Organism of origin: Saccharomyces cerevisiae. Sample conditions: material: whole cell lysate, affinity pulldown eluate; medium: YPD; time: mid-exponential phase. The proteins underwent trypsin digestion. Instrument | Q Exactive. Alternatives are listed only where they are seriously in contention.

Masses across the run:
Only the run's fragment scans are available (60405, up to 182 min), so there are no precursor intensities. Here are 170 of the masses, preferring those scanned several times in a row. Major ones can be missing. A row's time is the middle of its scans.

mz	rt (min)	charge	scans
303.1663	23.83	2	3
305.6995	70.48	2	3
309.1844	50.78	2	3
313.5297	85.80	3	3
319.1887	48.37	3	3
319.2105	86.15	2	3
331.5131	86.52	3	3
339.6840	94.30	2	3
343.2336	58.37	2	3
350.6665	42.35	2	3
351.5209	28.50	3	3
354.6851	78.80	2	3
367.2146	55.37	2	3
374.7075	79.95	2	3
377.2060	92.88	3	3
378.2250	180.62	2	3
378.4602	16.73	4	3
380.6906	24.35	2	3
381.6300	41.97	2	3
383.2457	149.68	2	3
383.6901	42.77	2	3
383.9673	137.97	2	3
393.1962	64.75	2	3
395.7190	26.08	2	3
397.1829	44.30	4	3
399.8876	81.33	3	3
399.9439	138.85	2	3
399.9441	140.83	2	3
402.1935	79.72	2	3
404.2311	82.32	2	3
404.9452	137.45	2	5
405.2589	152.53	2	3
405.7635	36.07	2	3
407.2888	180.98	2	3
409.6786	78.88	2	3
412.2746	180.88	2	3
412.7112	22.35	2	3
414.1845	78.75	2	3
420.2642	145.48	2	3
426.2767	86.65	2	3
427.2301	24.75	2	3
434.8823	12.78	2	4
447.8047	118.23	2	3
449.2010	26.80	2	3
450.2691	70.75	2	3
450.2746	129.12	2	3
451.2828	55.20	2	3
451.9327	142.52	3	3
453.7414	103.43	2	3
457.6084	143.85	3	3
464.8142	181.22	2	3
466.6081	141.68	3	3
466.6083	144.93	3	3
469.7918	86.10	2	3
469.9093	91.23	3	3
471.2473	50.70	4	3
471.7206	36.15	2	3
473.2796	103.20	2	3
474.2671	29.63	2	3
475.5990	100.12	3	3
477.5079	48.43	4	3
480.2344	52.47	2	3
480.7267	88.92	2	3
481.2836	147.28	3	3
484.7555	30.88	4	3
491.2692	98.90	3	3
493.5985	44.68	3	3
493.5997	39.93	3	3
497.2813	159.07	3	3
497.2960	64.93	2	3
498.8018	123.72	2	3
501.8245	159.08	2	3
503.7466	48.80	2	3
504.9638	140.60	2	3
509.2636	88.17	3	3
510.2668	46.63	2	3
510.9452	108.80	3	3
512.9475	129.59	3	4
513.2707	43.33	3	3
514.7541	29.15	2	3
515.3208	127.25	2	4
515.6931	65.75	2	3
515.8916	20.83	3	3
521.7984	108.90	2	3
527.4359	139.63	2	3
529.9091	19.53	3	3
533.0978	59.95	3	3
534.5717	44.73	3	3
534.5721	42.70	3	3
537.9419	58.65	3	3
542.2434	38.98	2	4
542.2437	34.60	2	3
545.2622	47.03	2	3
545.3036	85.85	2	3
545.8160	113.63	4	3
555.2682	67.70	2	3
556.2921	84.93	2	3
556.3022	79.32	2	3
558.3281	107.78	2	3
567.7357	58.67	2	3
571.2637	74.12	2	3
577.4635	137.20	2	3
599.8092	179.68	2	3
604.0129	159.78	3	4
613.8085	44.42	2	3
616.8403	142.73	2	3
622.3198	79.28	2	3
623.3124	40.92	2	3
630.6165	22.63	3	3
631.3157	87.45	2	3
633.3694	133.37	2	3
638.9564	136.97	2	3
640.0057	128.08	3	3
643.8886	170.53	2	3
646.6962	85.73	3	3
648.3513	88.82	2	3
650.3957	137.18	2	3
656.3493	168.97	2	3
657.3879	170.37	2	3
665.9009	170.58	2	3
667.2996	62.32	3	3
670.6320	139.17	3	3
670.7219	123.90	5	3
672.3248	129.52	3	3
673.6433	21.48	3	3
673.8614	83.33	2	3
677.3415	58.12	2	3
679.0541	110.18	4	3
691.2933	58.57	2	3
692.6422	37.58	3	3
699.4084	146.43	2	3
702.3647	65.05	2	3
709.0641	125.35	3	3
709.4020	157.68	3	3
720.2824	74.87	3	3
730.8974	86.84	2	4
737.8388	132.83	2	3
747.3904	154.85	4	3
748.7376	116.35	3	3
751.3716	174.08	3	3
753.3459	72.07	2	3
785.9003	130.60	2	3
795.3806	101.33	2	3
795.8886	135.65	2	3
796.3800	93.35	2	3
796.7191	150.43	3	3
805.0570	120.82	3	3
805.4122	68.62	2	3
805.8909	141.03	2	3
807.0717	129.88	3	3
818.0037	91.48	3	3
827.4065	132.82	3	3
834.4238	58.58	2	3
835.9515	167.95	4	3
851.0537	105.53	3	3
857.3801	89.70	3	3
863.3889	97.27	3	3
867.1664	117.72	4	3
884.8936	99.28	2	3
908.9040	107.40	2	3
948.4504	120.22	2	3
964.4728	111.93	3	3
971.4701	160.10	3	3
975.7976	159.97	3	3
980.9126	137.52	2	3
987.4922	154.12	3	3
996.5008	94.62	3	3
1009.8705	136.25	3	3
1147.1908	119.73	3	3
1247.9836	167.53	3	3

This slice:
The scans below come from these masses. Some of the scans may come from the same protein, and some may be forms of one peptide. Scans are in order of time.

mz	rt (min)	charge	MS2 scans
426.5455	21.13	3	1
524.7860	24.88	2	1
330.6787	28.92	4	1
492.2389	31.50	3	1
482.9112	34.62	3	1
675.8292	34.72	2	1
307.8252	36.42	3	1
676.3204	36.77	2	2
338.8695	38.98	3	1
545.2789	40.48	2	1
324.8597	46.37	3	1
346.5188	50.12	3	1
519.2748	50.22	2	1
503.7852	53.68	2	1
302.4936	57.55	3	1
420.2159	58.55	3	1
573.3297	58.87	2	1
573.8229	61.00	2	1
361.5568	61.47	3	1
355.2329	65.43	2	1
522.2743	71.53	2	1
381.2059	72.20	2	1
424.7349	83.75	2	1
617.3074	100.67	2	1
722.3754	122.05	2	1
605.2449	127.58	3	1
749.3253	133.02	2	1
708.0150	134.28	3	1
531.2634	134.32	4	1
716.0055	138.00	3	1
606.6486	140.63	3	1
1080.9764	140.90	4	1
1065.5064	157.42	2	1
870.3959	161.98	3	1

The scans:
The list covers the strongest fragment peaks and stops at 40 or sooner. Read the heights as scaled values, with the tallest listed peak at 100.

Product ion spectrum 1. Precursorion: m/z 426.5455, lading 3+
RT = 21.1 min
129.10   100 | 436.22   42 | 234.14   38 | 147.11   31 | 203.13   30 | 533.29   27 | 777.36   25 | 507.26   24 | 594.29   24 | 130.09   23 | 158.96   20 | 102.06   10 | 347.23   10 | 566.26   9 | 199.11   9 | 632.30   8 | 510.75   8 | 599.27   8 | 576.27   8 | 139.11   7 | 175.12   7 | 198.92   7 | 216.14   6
Peak labels: 102.06 -> immonium E, 129.10 -> y1-H2O, 130.09 -> y1-NH3, 147.11 -> y1, 216.14 -> y2-H2O, 234.14 -> y2, 347.23 -> y3, 533.29 -> y5, 566.26 -> b10 2+, 599.27 -> b5-NH3, 777.36 -> y7
Possible sequences:
1. KEDKDEGELSK: 99%

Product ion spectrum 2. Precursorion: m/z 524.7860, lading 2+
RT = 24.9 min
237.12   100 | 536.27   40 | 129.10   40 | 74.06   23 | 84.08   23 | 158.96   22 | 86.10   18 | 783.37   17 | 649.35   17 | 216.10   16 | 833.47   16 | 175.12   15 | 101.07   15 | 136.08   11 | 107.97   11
Peak labels: 86.10 -> immonium L/I, 101.07 -> a1, 175.12 -> y1, 216.10 -> b2, 536.27 -> y4, 649.35 -> y5, 833.47 -> y7
Possible sequences:
1. QSAIISHHR: 99%

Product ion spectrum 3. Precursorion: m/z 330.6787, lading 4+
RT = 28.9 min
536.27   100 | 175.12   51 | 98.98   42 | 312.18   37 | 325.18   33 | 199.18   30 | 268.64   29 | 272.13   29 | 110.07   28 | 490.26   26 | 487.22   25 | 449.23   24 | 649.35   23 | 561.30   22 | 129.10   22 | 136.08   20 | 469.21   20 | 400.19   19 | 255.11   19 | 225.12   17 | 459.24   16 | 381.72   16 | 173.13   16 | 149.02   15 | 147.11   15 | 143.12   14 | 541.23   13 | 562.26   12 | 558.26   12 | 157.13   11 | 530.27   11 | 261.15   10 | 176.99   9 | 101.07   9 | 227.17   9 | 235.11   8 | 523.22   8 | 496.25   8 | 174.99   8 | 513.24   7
Against scan 2, this peptide measures about 271.13 Da heavier. Recurring here: scan 2's y1, y4 and y5. Shifted by that mass: that scan's b2 to 487.22 (b4 here).
Peak labels: 101.07 -> immonium Q, 110.07 -> immonium H, 175.12 -> y1, 199.18 -> II-CO internal, 225.12 -> y3 2+, 227.17 -> II internal, 235.11 -> b4-H2O 2+, 255.11 -> b2-NH3, 268.64 -> y4 2+, 272.13 -> b2, 312.18 -> y2, 325.18 -> y5 2+, 381.72 -> y6 2+, 400.19 -> b3, 449.23 -> y3, 469.21 -> b4-H2O, 487.22 -> b4, 496.25 -> b9-NH3 2+, 530.27 -> a5, 536.27 -> y4, 541.23 -> b5-NH3, 558.26 -> b5, 649.35 -> y5
Possible sequences:
1. DRQSAIISHHR: 99%

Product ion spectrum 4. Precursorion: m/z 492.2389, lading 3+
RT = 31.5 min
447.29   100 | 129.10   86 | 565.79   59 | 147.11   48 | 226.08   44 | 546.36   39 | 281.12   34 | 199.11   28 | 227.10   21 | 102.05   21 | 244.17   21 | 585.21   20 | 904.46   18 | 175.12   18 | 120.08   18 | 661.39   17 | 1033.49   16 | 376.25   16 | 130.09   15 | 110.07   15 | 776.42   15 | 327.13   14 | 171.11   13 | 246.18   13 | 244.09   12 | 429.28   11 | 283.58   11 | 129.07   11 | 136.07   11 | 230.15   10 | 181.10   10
Peak labels: 102.05 -> a1, 129.10 -> y1-H2O, 130.09 -> y1-NH3, 147.11 -> y1, 171.11 -> VA internal, 181.10 -> TP-H2O internal, 199.11 -> TP internal, 226.08 -> b2-H2O, 227.10 -> PE internal, 230.15 -> TK internal, 244.09 -> b2, 327.13 -> b3-H2O, 376.25 -> y3, 429.28 -> y4-H2O, 447.29 -> y4, 546.36 -> y5, 565.79 -> y10 2+, 585.21 -> PEQDD internal, 661.39 -> y6, 776.42 -> y7, 904.46 -> y8
Possible sequences:
1. ENTPEQDDVATKK: 99%

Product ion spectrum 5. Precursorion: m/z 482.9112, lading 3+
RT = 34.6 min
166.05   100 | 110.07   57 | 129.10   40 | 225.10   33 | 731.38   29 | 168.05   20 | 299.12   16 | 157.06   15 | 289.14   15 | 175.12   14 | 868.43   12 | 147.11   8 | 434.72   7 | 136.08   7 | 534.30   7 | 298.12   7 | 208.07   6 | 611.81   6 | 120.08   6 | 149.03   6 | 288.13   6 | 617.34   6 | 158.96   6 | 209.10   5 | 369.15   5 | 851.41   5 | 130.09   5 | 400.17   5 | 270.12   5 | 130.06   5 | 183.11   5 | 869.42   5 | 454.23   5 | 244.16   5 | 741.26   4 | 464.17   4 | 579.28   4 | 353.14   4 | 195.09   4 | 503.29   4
Peak labels: 110.07 -> immonium H, 175.12 -> y1, 225.10 -> b2, 369.15 -> b4, 434.72 -> y7 2+, 503.29 -> y4, 579.28 -> b6, 611.81 -> y11 2+, 617.34 -> y5, 731.38 -> y6, 851.41 -> y7-NH3, 868.43 -> y7
Possible sequences:
1. SHGSPIHNNQLSR: 99%

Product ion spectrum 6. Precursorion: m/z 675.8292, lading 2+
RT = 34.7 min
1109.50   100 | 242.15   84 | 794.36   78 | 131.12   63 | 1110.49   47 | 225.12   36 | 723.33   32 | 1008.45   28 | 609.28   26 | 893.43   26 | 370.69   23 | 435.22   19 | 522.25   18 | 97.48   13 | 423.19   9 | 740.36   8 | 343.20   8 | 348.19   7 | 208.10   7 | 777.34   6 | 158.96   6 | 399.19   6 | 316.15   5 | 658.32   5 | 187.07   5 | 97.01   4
Peak labels: 225.12 -> b2-NH3, 242.15 -> b2, 316.15 -> TDV internal, 343.20 -> b3, 348.19 -> y3, 435.22 -> y4, 522.25 -> y5, 609.28 -> y6, 723.33 -> y7, 777.34 -> y8-NH3, 794.36 -> y8, 893.43 -> y9, 1008.45 -> y10, 1109.50 -> y11
Possible sequences:
1. LQTDVANSSSNSK: 99%

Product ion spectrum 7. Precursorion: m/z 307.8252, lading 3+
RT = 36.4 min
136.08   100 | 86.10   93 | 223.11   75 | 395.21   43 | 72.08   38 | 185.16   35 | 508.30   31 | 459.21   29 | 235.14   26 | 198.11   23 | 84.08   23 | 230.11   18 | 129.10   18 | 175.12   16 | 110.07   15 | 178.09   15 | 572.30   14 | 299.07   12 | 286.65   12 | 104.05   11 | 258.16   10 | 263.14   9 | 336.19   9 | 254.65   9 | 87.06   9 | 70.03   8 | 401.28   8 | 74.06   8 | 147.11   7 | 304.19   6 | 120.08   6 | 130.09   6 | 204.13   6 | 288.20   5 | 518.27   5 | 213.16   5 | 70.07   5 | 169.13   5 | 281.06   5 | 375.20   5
Peak labels: 72.08 -> immonium V, 86.10 -> immonium L/I, 104.05 -> immonium M, 110.07 -> immonium H, 136.08 -> immonium Y, 175.12 -> y1, 185.16 -> VI-CO internal, 198.11 -> y3-CH4SO 2+, 213.16 -> VI internal, 223.11 -> a2, 230.11 -> y3 2+, 235.14 -> YV-CO internal, 254.65 -> y4-CH4SO 2+, 258.16 -> y2-CH4SO, 263.14 -> YV internal, 286.65 -> y4 2+, 304.19 -> y5-CH4SO 2+, 336.19 -> y5 2+, 395.21 -> y3-CH4SO, 459.21 -> y3, 508.30 -> y4-CH4SO, 572.30 -> y4
Possible sequences:
1. SYVIHM[Oxidation]R: 99%

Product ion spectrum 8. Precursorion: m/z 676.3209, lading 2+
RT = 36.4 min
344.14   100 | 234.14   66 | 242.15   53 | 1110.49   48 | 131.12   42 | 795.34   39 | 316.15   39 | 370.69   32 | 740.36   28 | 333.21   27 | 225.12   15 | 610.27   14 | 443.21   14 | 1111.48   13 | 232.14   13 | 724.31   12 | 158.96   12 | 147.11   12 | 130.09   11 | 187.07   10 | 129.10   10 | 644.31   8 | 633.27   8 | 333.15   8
Against scan 6, this peptide measures about 0.98 Da heavier. Shared peaks include that scan's b2. Moved by the same mass: that scan's y6 to 610.27, y7 to 724.31, y8 to 795.34, y11 to 1110.49.
Peak labels: 129.10 -> y1-H2O, 130.09 -> y1-NH3, 147.11 -> y1, 225.12 -> b2-NH3, 234.14 -> y2, 242.15 -> b2, 316.15 -> TDV internal, 610.27 -> y6, 724.31 -> y7, 795.34 -> y8, 1110.49 -> y11
Possible sequences:
1. LQTDVANSSSN[Deamidated]SK: 98%

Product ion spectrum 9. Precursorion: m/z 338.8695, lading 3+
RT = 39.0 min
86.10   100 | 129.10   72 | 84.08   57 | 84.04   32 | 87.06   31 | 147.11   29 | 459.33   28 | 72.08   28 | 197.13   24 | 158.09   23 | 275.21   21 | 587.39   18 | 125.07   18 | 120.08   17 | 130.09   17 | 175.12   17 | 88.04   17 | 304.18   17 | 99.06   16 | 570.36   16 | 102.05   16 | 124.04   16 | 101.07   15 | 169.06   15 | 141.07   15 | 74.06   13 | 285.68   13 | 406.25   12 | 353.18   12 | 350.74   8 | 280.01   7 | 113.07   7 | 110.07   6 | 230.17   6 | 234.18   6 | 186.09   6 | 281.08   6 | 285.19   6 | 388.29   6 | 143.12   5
Peak labels: 74.06 -> y1 2+, 84.04 -> immonium E-H2O, 84.08 -> immonium K-NH3, 86.10 -> immonium L/I, 87.06 -> a1, 101.07 -> immonium Q, 102.05 -> immonium E, 129.10 -> y1-H2O, 130.09 -> y1-NH3, 147.11 -> y1, 158.09 -> a2, 169.06 -> b2-NH3, 186.09 -> b2, 230.17 -> y4 2+, 275.21 -> y2, 285.68 -> y5-NH3 2+, 350.74 -> y6 2+, 388.29 -> y3, 406.25 -> y7-H2O 2+, 459.33 -> y4, 570.36 -> y5-NH3, 587.39 -> y5
Possible sequences:
1. NAEIQAIKK: 99%

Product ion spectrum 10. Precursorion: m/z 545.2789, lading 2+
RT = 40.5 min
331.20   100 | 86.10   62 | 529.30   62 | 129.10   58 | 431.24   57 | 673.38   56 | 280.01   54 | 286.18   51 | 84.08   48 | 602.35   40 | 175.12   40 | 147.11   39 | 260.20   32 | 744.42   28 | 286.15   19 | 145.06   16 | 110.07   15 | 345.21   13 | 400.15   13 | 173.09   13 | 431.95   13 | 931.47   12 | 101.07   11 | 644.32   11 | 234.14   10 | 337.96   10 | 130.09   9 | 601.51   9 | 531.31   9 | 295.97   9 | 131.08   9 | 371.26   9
Peak labels: 84.08 -> immonium K-NH3, 86.10 -> immonium L/I, 129.10 -> y1-H2O, 130.09 -> y1-NH3, 145.06 -> b2, 147.11 -> y1, 234.14 -> y2, 331.20 -> y3, 400.15 -> b5-NH3, 531.31 -> y5, 602.35 -> y6, 673.38 -> y7, 744.42 -> y8
Possible sequences:
1. SGSNAAASLPSK: 99%

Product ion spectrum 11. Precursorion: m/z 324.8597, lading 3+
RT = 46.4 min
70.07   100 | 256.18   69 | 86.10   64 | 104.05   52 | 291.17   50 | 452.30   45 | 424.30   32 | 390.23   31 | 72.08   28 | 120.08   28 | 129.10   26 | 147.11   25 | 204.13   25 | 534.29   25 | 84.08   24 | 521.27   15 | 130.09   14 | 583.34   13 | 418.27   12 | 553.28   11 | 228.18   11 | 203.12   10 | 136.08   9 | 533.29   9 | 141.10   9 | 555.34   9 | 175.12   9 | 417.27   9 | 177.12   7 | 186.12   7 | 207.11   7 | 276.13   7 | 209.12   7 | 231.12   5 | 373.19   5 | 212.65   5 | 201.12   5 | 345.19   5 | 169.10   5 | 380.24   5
Peak labels: 70.07 -> immonium P, 72.08 -> immonium V, 84.08 -> immonium K-NH3, 104.05 -> immonium M, 120.08 -> b2-NH3 2+, 129.10 -> y1-H2O, 130.09 -> y1-NH3, 147.11 -> y1, 177.12 -> b3 2+, 186.12 -> y2-H2O, 203.12 -> VM-CO internal, 204.13 -> y2, 228.18 -> a2, 231.12 -> VM internal, 256.18 -> b2, 291.17 -> y3, 390.23 -> y4, 424.30 -> a4, 452.30 -> b4, 521.27 -> y5, 555.34 -> a5, 583.34 -> b5
Possible sequences:
1. RVPVMVSGK: 99%

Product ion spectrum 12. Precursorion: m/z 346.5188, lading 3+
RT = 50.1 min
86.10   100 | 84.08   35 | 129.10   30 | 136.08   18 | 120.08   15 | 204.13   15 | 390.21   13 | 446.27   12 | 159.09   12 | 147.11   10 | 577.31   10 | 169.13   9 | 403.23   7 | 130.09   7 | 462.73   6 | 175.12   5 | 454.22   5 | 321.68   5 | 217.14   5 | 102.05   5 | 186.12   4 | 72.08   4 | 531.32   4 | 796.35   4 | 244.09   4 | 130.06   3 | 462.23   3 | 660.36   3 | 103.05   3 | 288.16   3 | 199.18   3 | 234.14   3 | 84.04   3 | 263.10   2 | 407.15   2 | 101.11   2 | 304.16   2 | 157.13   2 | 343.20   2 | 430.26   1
Peak labels: 84.04 -> immonium E-H2O, 84.08 -> immonium K-NH3, 86.10 -> immonium L/I, 101.11 -> immonium K, 102.05 -> immonium E, 129.10 -> y1-H2O, 130.09 -> y1-NH3, 136.08 -> immonium Y, 147.11 -> y1, 159.09 -> immonium W, 186.12 -> y2-H2O, 204.13 -> y2, 244.09 -> NE internal, 390.21 -> y3, 407.15 -> NEY internal, 454.22 -> y7-NH3 2+, 462.73 -> y7 2+, 796.35 -> y6
Possible sequences:
1. IKNEYWGK: 99%

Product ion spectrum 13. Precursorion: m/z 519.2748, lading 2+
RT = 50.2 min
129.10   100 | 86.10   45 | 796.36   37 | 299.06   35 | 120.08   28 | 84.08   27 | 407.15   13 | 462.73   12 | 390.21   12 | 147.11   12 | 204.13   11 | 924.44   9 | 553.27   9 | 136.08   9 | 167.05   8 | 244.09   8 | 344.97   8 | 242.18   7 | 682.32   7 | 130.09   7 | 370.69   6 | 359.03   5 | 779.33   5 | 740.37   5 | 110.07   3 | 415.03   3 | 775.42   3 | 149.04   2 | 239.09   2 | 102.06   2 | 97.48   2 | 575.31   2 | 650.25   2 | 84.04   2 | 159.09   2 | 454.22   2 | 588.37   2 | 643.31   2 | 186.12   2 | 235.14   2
Same neutral mass as scan 12, in a different charge state and at about the same time. Shared peaks include that scan's y1, y2, y3, y6 and y7 2+.
Peak labels: 84.04 -> immonium E-H2O, 84.08 -> immonium K-NH3, 86.10 -> immonium L/I, 102.06 -> immonium E, 129.10 -> y1-H2O, 130.09 -> y1-NH3, 136.08 -> immonium Y, 147.11 -> y1, 159.09 -> immonium W, 186.12 -> y2-H2O, 204.13 -> y2, 242.18 -> b2, 244.09 -> NE internal, 390.21 -> y3, 407.15 -> NEY internal, 454.22 -> y7-NH3 2+, 462.73 -> y7 2+, 553.27 -> y4, 682.32 -> y5, 779.33 -> y6-NH3, 796.36 -> y6
Possible sequences:
1. IKNEYWGK: 99%

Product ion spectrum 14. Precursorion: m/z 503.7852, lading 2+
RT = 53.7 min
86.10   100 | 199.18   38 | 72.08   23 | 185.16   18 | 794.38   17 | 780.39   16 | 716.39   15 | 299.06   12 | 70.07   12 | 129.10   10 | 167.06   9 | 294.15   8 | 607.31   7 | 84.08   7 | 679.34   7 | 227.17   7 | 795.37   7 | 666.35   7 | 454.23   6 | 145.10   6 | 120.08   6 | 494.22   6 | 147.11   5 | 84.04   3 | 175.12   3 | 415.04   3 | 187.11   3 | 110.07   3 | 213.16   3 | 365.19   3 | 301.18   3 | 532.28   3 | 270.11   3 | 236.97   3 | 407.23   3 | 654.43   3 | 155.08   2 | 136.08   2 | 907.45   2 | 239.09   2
Peak labels: 84.08 -> immonium K-NH3, 86.10 -> immonium L/I, 129.10 -> y1-H2O, 147.11 -> y1, 199.18 -> a2, 227.17 -> b2, 294.15 -> y2, 407.23 -> y3, 666.35 -> y6, 716.39 -> y7-CH4SO, 780.39 -> y7
Possible sequences:
1. IINSTALM[Oxidation]K: 99%

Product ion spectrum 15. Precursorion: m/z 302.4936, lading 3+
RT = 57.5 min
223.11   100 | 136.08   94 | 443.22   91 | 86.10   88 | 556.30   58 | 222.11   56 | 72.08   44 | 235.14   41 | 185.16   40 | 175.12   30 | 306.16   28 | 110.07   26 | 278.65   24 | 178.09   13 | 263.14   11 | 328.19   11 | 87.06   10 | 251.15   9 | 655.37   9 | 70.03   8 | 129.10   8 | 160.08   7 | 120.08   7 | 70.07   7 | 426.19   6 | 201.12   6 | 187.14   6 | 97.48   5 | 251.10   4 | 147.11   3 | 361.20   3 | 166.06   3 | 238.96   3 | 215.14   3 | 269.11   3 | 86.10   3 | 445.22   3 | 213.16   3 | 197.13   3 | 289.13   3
Compared with scan 7, the neutral mass is about 15.99 Da lighter. Recurring here: scan 7's y1. Shifted by that mass, divided by the ion's charge: scan 7's y3 to 443.22, y3 2+ to 222.11, y4 to 556.30, y4 2+ to 278.65, y5 2+ to 328.19.
Peak labels: 72.08 -> immonium V, 86.10 -> immonium L/I, 110.07 -> immonium H, 136.08 -> immonium Y, 175.12 -> y1, 185.16 -> VI-CO internal, 213.16 -> VI internal, 222.11 -> y3 2+, 223.11 -> a2, 235.14 -> YV-CO internal, 251.10 -> b2, 251.15 -> IH internal, 263.14 -> YV internal, 269.11 -> HM internal, 278.65 -> y4 2+, 289.13 -> y2-NH3, 306.16 -> y2, 328.19 -> y5 2+, 426.19 -> y3-NH3, 443.22 -> y3, 556.30 -> y4, 655.37 -> y5
Possible sequences:
1. SYVIHMR: 99%

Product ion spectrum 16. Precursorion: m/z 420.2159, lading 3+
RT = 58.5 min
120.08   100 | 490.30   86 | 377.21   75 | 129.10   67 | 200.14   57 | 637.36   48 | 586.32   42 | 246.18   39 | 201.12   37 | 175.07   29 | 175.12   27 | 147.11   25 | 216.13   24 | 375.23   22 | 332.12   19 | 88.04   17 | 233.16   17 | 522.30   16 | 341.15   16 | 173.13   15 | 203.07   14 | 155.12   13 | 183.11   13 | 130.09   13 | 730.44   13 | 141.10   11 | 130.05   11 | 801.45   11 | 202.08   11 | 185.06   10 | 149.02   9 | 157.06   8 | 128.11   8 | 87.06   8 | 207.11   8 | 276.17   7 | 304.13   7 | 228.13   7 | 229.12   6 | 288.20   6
Peak labels: -
Possible sequences: unidentified

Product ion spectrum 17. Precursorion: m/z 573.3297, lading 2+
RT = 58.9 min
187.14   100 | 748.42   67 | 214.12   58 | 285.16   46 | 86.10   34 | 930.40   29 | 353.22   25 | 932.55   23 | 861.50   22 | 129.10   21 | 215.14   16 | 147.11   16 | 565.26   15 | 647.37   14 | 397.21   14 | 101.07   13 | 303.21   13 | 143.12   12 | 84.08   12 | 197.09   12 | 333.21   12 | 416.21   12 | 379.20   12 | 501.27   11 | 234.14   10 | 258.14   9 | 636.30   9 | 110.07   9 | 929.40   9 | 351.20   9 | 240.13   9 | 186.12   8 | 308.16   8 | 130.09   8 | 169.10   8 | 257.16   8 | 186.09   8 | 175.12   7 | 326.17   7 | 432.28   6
Peak labels: 84.08 -> immonium K-NH3, 86.10 -> immonium L/I, 101.07 -> immonium Q, 129.10 -> y1-H2O, 130.09 -> y1-NH3, 147.11 -> y1, 186.09 -> NA internal, 186.12 -> a2, 187.14 -> IT-CO internal, 197.09 -> b2-NH3, 214.12 -> b2, 215.14 -> IT internal, 234.14 -> y2, 257.16 -> a3, 285.16 -> b3, 333.21 -> y3, 416.21 -> TSQV internal, 432.28 -> y4, 647.37 -> y6, 748.42 -> y7, 861.50 -> y8, 932.55 -> y9
Possible sequences:
1. VNAITSQVVSK: 99%

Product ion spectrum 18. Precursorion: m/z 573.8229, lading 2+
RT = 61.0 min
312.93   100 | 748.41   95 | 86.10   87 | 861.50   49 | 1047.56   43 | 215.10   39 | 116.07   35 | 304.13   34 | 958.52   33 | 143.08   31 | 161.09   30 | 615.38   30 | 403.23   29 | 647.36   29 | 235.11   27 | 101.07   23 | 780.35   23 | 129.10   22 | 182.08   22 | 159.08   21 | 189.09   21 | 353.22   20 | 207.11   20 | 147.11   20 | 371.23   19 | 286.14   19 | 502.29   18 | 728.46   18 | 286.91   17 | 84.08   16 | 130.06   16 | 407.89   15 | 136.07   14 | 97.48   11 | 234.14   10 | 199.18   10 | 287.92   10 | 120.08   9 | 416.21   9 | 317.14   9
Against scan 17, this peptide measures about 0.99 Da heavier. Recurring here: that scan's y1, y2, y6, y7 and y8. Moved by the same mass: that scan's b2 to 215.10, b3 to 286.14.
Peak labels: 84.08 -> immonium K-NH3, 86.10 -> immonium L/I, 101.07 -> immonium Q, 129.10 -> y1-H2O, 147.11 -> y1, 215.10 -> b2, 234.14 -> y2, 286.14 -> b3, 317.14 -> TSQ internal, 416.21 -> TSQV internal, 647.36 -> y6, 748.41 -> y7, 861.50 -> y8, 1047.56 -> y10
Possible sequences:
1. VN[Deamidated]AITSQVVSK: 99%

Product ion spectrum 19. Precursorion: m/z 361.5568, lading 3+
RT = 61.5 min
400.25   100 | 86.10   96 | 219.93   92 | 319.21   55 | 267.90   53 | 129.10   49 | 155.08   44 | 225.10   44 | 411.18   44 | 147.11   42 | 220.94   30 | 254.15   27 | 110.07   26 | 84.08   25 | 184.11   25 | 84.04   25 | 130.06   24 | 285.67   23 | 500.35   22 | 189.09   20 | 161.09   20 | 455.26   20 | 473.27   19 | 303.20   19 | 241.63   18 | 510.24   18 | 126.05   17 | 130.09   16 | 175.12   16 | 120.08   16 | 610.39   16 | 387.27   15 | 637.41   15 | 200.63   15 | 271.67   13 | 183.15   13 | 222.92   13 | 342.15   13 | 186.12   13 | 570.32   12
Peak labels: 84.08 -> immonium K-NH3, 86.10 -> immonium L/I, 129.10 -> y1-H2O, 130.09 -> y1-NH3, 147.11 -> y1, 161.09 -> a2, 189.09 -> b2, 200.63 -> y4 2+, 254.15 -> PGV internal, 285.67 -> b6 2+, 303.20 -> y3, 400.25 -> y4, 455.26 -> b5-H2O, 473.27 -> b5, 570.32 -> b6, 610.39 -> y6
Possible sequences:
1. TSGKVPIPGVK: 99%

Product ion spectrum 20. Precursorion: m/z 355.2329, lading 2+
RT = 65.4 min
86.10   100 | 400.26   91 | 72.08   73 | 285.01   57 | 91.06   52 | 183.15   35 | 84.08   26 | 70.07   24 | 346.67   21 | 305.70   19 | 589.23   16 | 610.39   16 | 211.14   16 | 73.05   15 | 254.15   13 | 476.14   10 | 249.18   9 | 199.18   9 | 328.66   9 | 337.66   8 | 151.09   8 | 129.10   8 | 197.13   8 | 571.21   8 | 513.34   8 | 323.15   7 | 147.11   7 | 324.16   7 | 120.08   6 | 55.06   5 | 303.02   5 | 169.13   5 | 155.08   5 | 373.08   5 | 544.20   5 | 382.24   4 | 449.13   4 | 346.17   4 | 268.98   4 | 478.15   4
Against scan 19, this peptide measures about 373.20 Da lighter. Shared peaks include scan 19's y1, y4 and y6. Moved by the same mass: that scan's b6 to 197.13 (b2 here).
Peak labels: 70.07 -> immonium P, 72.08 -> immonium V, 84.08 -> immonium K-NH3, 86.10 -> immonium L/I, 129.10 -> y1-H2O, 147.11 -> y1, 155.08 -> PG internal, 169.13 -> a2, 183.15 -> PI-CO internal, 197.13 -> b2, 211.14 -> PI internal, 254.15 -> PGV internal, 305.70 -> y6 2+, 382.24 -> y4-H2O, 400.26 -> y4, 513.34 -> y5, 610.39 -> y6
Possible sequences:
1. VPIPGVK: 95%

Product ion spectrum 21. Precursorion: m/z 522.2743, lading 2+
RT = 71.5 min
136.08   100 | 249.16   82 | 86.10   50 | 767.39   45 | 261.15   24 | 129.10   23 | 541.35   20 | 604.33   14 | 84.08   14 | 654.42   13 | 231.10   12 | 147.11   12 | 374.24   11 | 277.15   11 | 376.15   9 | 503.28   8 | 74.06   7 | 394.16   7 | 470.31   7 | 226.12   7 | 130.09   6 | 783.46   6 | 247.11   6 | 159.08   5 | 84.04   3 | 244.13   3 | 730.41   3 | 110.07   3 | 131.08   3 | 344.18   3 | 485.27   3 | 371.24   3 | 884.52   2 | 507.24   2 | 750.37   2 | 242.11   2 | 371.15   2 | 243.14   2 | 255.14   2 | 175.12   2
Peak labels: 74.06 -> immonium T, 84.04 -> immonium E-H2O, 84.08 -> immonium K-NH3, 86.10 -> immonium L/I, 129.10 -> y1-H2O, 130.09 -> y1-NH3, 136.08 -> immonium Y, 147.11 -> y1, 231.10 -> TE internal, 243.14 -> y4-H2O 2+, 244.13 -> y2-NH3, 249.16 -> a2, 261.15 -> y2, 277.15 -> b2, 344.18 -> TEL internal, 374.24 -> y3, 376.15 -> YTE-H2O internal, 394.16 -> YTE internal, 485.27 -> y4-H2O, 503.28 -> y4, 507.24 -> IYTE internal, 604.33 -> y5, 750.37 -> y6-NH3, 767.39 -> y6
Possible sequences:
1. YIYTELNK: 99%

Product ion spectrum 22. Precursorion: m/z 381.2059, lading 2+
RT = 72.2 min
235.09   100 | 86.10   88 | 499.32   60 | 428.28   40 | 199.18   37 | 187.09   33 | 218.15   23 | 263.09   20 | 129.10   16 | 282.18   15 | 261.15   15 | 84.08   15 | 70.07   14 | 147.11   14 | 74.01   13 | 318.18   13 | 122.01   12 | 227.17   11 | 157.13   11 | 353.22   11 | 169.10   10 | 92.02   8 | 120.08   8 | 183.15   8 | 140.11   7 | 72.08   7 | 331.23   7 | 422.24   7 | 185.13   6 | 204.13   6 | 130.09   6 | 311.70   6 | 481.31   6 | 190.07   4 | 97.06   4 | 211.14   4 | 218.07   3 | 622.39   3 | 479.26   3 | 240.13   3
Peak labels: 70.07 -> immonium P, 84.08 -> immonium K-NH3, 86.10 -> immonium L/I, 122.01 -> a1, 129.10 -> y1-H2O, 130.09 -> y1-NH3, 147.11 -> y1, 157.13 -> LA-CO internal, 169.10 -> AP internal, 183.15 -> PL-CO internal, 185.13 -> LA internal, 211.14 -> PL internal, 218.15 -> y2, 235.09 -> a2, 263.09 -> b2, 282.18 -> LAP internal, 331.23 -> y3, 353.22 -> APLA internal, 428.28 -> y4, 499.32 -> y5
Possible sequences:
1. C[Methylthio]LAPLAK: 99%

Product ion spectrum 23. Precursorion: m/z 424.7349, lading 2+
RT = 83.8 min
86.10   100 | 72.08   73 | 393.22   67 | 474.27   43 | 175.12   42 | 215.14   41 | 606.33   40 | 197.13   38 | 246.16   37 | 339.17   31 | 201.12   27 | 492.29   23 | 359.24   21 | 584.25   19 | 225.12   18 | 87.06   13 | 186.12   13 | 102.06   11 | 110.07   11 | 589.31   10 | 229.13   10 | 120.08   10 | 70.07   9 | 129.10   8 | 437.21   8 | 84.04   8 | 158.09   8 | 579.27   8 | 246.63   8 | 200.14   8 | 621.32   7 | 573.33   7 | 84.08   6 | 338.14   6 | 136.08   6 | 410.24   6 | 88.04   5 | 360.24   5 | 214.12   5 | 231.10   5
Peak labels: 72.08 -> immonium V, 84.04 -> immonium E-H2O, 86.10 -> immonium L/I, 87.06 -> immonium N, 102.06 -> a1, 120.08 -> immonium F, 158.09 -> y1-NH3, 175.12 -> y1, 186.12 -> NV-CO internal, 214.12 -> NV internal, 215.14 -> a2, 225.12 -> b2-H2O, 229.13 -> y2-NH3, 246.16 -> y2, 339.17 -> b3-H2O, 393.22 -> y3, 492.29 -> y4, 589.31 -> y5-NH3, 606.33 -> y5
Possible sequences:
1. ELNVFAR: 99%
Looks chimeric with: AEHVM[Oxidation]LVDLAR/3 at m/z 423.89, with 338.14 -> b3, 359.24 -> y3, 437.21 -> b4, 474.27 -> y4, 573.33 -> y5, 584.25 -> b5

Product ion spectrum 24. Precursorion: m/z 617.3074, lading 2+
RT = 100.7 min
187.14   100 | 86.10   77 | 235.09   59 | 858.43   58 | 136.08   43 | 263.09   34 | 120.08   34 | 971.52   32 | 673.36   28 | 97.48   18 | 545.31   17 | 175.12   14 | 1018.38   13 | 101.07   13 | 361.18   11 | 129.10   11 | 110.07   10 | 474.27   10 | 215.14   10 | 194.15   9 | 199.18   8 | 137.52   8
Peak labels: 86.10 -> immonium L/I, 101.07 -> immonium Q, 175.12 -> y1, 235.09 -> a2, 263.09 -> b2, 361.18 -> y3, 474.27 -> y4, 545.31 -> y5, 673.36 -> y6, 858.43 -> y8, 971.52 -> y9
Possible sequences:
1. C[Methylthio]LLGQQALEGR: 99%

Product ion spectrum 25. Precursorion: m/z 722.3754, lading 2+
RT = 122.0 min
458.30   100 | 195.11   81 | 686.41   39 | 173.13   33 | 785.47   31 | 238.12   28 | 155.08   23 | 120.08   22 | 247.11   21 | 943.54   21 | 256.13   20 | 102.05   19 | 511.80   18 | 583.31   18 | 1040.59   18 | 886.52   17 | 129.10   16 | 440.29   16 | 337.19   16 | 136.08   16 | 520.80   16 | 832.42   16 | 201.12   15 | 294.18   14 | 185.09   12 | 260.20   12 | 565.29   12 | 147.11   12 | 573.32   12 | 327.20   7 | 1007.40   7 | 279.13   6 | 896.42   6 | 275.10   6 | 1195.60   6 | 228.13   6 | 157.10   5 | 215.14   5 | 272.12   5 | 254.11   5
Peak labels: 102.05 -> immonium E, 129.10 -> y1-H2O, 136.08 -> immonium Y, 147.11 -> y1, 155.08 -> PG internal, 173.13 -> TV-CO internal, 201.12 -> TV internal, 215.14 -> TL internal, 238.12 -> PGT-H2O internal, 247.11 -> a2, 256.13 -> PGT internal, 260.20 -> y2, 275.10 -> b2, 440.29 -> y4-H2O, 458.30 -> y4, 511.80 -> y10-H2O 2+, 520.80 -> y10 2+, 573.32 -> y5, 583.31 -> PGTVLD internal, 686.41 -> y6, 785.47 -> y7, 886.52 -> y8, 943.54 -> y9, 1040.59 -> y10
Possible sequences:
1. [Gln->pyro-Glu]-QYEPGTVLDPTLK: 99%

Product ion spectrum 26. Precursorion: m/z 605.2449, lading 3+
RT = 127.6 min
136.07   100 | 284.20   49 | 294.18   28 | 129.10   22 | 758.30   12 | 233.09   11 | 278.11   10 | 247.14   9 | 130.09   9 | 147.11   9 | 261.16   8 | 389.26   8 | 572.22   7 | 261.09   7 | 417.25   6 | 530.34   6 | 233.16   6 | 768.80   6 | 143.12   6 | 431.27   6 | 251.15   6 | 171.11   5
Peak labels: 129.10 -> y1-H2O, 130.09 -> y1-NH3, 136.07 -> immonium Y, 147.11 -> y1, 261.09 -> b2-NH3, 278.11 -> b2, 294.18 -> y2, 572.22 -> y4, 758.30 -> y5, 768.80 -> y12 2+
Possible sequences:
1. YNFDDESGKWC[Methylthio]EFK: 90%

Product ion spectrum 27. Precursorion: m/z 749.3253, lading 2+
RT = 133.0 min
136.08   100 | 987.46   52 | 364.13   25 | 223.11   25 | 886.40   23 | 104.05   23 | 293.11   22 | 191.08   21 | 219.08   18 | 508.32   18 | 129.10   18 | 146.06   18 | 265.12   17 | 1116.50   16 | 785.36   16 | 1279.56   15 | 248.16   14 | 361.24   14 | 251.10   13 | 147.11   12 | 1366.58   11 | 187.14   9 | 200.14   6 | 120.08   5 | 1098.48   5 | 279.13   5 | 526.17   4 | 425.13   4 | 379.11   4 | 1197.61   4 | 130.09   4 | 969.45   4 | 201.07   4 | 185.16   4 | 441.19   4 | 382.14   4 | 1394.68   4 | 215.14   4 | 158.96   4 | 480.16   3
Peak labels: 104.05 -> immonium M, 120.08 -> immonium F, 129.10 -> y1-H2O, 130.09 -> y1-NH3, 136.08 -> immonium Y, 147.11 -> y1, 187.14 -> LT-CO internal, 191.08 -> a2, 201.07 -> b2-H2O, 215.14 -> LT internal, 219.08 -> b2, 223.11 -> SY-CO internal, 248.16 -> y2, 251.10 -> SY internal, 265.12 -> YE-CO internal, 293.11 -> YE internal, 361.24 -> y3, 364.13 -> b3-H2O, 379.11 -> TC[Methylthio]Q internal, 382.14 -> b3, 425.13 -> C[Methylthio]QF internal, 480.16 -> TTC[Methylthio]Q internal, 508.32 -> y4, 526.17 -> TC[Methylthio]QF internal, 785.36 -> y6, 886.40 -> y7, 969.45 -> y8-H2O, 987.46 -> y8, 1098.48 -> y9-H2O, 1116.50 -> y9, 1279.56 -> y10, 1366.58 -> y11
Possible sequences:
1. MSYETTC[Methylthio]QFLTK: 99%

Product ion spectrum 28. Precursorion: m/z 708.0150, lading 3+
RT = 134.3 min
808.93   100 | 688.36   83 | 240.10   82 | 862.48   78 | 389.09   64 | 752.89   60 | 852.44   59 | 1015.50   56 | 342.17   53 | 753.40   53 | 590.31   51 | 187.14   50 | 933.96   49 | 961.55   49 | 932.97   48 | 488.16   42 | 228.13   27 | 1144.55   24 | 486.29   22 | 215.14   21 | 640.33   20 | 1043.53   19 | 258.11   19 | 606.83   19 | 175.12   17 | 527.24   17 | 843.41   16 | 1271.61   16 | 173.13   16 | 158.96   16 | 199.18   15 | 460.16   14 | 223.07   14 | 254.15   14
Peak labels: 175.12 -> y1, 240.10 -> b2-H2O, 258.11 -> b2, 389.09 -> b3-H2O, 488.16 -> b4-H2O, 606.83 -> y10 2+, 688.36 -> y11 2+, 808.93 -> y13 2+, 932.97 -> y15 2+
Possible sequences:
1. EQC[Methylthio]VLQYVFHSRPNLSR: 90%

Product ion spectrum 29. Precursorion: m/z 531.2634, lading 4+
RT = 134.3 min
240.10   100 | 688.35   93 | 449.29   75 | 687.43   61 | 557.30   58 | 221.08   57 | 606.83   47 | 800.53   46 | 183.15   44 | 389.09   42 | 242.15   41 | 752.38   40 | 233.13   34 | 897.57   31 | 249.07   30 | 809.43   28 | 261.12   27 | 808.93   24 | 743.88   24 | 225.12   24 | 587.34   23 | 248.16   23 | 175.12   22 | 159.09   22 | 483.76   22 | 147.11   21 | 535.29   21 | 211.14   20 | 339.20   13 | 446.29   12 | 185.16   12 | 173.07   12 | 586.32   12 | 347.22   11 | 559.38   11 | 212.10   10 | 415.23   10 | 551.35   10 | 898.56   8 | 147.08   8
Same neutral mass as scan 28, at another charge and at about the same time. Recurring here: that scan's y1, y10 2+, y11 2+ and y13 2+.
Peak labels: 175.12 -> y1, 212.10 -> PN internal, 221.08 -> C[Methylthio]V-CO internal, 240.10 -> b2-H2O, 242.15 -> LQ internal, 249.07 -> C[Methylthio]V internal, 389.09 -> b3-H2O, 415.23 -> y7 2+, 483.76 -> y8 2+, 557.30 -> y9 2+, 586.32 -> y5, 606.83 -> y10 2+, 688.35 -> y11 2+, 743.88 -> y12-NH3 2+, 752.38 -> y12 2+, 808.93 -> y13 2+, 809.43 -> y13 2+ M+1
Possible sequences:
1. EQC[Methylthio]VLQYVFHSRPNLSR: 99%

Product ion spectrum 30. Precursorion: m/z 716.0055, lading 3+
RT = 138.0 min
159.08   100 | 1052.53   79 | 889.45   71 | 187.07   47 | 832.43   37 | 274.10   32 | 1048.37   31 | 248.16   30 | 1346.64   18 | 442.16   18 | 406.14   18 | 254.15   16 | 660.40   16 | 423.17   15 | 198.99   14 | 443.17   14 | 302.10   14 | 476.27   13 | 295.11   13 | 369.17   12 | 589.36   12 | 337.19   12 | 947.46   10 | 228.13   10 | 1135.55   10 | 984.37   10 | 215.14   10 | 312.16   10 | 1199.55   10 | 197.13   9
Peak labels: 159.08 -> a2, 187.07 -> b2, 197.13 -> TL-H2O internal, 215.14 -> TL internal, 228.13 -> VQ internal, 248.16 -> y2, 274.10 -> a3, 295.11 -> FM[Oxidation] internal, 302.10 -> b3, 423.17 -> QFM[Oxidation] internal, 442.16 -> b5-H2O, 476.27 -> y4, 589.36 -> y5, 660.40 -> y6, 832.43 -> y8, 889.45 -> y9, 947.46 -> b9, 1052.53 -> y10, 1199.55 -> y11, 1346.64 -> y12
Possible sequences:
1. DADGTLVQFM[Oxidation]YGGDAIDITK: 99%

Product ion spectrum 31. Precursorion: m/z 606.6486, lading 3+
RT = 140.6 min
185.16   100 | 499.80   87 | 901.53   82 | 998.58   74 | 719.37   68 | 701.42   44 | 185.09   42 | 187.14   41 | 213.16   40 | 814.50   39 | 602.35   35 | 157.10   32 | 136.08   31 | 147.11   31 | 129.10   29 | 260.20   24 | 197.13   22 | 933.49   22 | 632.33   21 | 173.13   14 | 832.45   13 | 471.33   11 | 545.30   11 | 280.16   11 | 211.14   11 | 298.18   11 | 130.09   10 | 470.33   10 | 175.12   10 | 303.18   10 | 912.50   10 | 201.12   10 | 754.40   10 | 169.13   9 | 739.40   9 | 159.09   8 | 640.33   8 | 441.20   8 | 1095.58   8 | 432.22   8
Peak labels: 175.12 -> y1, 185.16 -> a2, 213.16 -> b2, 280.16 -> VTP-H2O internal, 298.18 -> VTP internal, 303.18 -> y2, 432.22 -> y3, 441.20 -> PEDV internal, 545.30 -> y4, 632.33 -> y5, 719.37 -> y6, 754.40 -> b7, 832.45 -> y7, 933.49 -> y8
Possible sequences:
1. LVTPEDVMTISSLEQR: 99%
Looks chimeric with: VLPSIVNEVLK/2 at m/z 605.87, with 147.11 -> y1, 260.20 -> y2, 602.35 -> y5, 814.50 -> y7, 901.53 -> y8, 998.58 -> y9

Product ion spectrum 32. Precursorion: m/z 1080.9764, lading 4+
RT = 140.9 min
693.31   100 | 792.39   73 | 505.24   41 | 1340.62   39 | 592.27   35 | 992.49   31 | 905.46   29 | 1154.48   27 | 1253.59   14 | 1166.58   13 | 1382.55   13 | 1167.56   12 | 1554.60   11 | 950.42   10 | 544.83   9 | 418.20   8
Peak labels: -
Possible sequences: no peptide assigned

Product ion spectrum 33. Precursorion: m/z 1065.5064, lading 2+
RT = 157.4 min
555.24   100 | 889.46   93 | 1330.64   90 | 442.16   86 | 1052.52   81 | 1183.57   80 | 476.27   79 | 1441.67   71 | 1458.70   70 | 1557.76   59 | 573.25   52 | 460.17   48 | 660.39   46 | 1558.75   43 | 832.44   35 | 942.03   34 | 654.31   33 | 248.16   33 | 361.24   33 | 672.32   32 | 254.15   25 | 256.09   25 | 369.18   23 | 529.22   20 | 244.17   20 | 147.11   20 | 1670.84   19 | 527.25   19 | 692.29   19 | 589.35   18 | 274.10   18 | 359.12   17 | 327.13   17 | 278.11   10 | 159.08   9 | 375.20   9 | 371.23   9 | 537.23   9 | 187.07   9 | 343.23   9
Compared with scan 30, this peptide measures about 16.00 Da lighter. The peaks in common include that scan's b2, y2, y4, y5, y6, y8, y9 and y10. Moved by the same mass: that scan's y11 to 1183.57, y12 to 1330.64.
Peak labels: 147.11 -> y1, 159.08 -> a2, 187.07 -> b2, 248.16 -> y2, 274.10 -> a3, 278.11 -> YGG internal, 343.23 -> y3-H2O, 359.12 -> b4, 361.24 -> y3, 371.23 -> GTLV internal, 375.20 -> VQF internal, 442.16 -> b5-H2O, 460.17 -> b5, 476.27 -> y4, 555.24 -> b6-H2O, 573.25 -> b6, 589.35 -> y5, 654.31 -> b7-H2O, 660.39 -> y6, 672.32 -> b7, 832.44 -> y8, 889.46 -> y9, 1052.52 -> y10, 1183.57 -> y11, 1330.64 -> y12, 1441.67 -> y13-NH3, 1458.70 -> y13, 1557.76 -> y14, 1670.84 -> y15
Possible sequences:
1. DADGTLVQFMYGGDAIDITK: 99%

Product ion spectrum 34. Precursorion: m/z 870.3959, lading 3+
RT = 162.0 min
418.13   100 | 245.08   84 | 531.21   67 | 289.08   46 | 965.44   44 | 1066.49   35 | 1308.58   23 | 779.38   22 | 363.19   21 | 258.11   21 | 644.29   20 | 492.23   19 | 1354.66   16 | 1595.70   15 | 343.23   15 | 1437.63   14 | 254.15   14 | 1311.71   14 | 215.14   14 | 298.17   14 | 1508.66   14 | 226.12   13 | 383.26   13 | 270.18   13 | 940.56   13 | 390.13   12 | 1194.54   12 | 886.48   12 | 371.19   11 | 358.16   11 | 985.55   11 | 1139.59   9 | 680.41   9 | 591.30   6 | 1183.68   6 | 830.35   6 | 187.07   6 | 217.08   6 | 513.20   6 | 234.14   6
Peak labels: 187.07 -> GE internal, 217.08 -> ES internal, 245.08 -> DE internal, 258.11 -> GEA internal, 289.08 -> b2, 358.16 -> DEL internal, 363.19 -> y3, 371.19 -> LGEA internal, 390.13 -> a3, 418.13 -> b3, 492.23 -> y4, 513.20 -> b4-H2O, 531.21 -> b4, 591.30 -> y5, 644.29 -> b5, 779.38 -> y7, 830.35 -> b7, 965.44 -> y9, 1066.49 -> y10, 1194.54 -> y11, 1308.58 -> y12, 1437.63 -> y13, 1508.66 -> y14, 1595.70 -> y15
Possible sequences:
1. [Acetyl]-MDELLGEALSAENQTGESTVESEK: 99%

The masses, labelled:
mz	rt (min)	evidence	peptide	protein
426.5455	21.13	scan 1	KEDKDEGELSK	TOP2
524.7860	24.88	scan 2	QSAIISHHR	RPA190
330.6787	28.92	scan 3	DRQSAIISHHR	RPA190
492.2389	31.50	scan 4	ENTPEQDDVATKK	TOP2
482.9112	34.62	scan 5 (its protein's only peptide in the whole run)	SHGSPIHNNQLSR	SKG6 (rests on one peptide)
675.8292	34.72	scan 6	LQTDVANSSSNSK	RPA190
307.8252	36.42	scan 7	SYVIHM[Oxidation]R	RPA190
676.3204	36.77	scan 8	LQTDVANSSSN[Deamidated]SK	RPA190
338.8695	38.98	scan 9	NAEIQAIKK	TOP2
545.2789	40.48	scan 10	SGSNAAASLPSK	RPC82
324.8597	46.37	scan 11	RVPVMVSGK	RPA190
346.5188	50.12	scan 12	IKNEYWGK	RPA190
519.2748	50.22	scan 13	IKNEYWGK	RPA190
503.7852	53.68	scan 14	IINSTALM[Oxidation]K	RPC82
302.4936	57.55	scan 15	SYVIHMR	RPA190
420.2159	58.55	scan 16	no label	-
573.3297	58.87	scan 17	VNAITSQVVSK	RPA190
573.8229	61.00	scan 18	VN[Deamidated]AITSQVVSK	RPA190
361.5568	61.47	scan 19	TSGKVPIPGVK	RPA190
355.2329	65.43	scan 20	VPIPGVK	RPA190
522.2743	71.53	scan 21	YIYTELNK	TOP2
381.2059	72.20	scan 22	C[Methylthio]LAPLAK	TDH3 (or a close relative)
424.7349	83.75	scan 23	ELNVFAR	RPC82
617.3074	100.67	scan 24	C[Methylthio]LLGQQALEGR	RPA190
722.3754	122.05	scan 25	[Gln->pyro-Glu]-QYEPGTVLDPTLK	TOP2
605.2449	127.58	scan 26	YNFDDESGKWC[Methylthio]EFK	RPA190
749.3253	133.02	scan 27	MSYETTC[Methylthio]QFLTK	RPA190
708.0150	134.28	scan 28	EQC[Methylthio]VLQYVFHSRPNLSR	RPA190
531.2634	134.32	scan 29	EQC[Methylthio]VLQYVFHSRPNLSR	RPA190
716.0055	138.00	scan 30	DADGTLVQFM[Oxidation]YGGDAIDITK	RPA190
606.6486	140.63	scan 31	LVTPEDVMTISSLEQR	RPC82
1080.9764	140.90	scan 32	no label	-
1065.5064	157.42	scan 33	DADGTLVQFMYGGDAIDITK	RPA190
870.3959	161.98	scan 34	[Acetyl]-MDELLGEALSAENQTGESTVESEK	RPC82

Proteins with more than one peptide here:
- Scans 1, 4, 9, 21 and 25: 5 peptides of DNA topoisomerase 2 (TOP2, P06786). These scans cover residues 492-500, 656-668, 782-789, 1278-1288 and 1312-1324 of its 1428 residues.
- Scans 2, 3, 6, 7, 8, 11, 12, 13, 15, 17, 18, 19, 20, 24, 26, 27, 28, 29, 30 and 33: 14 peptides of DNA-directed RNA polymerase I subunit RPA190 (RPA190, P10964). These scans cover residues 331-347, 447-457, 755-762, 900-910, 945-964, 1040-1059, 1289-1295, 1351-1363, 1445-1455, 1460-1473 and 1613-1624 of its 1664 residues.
- Scans 10, 14, 23, 31 and 34: 5 peptides of DNA-directed RNA polymerase III subunit RPC3 (RPC82, P32349). These scans cover residues 1-40, 392-403, 521-529 and 634-640 of its 654 residues.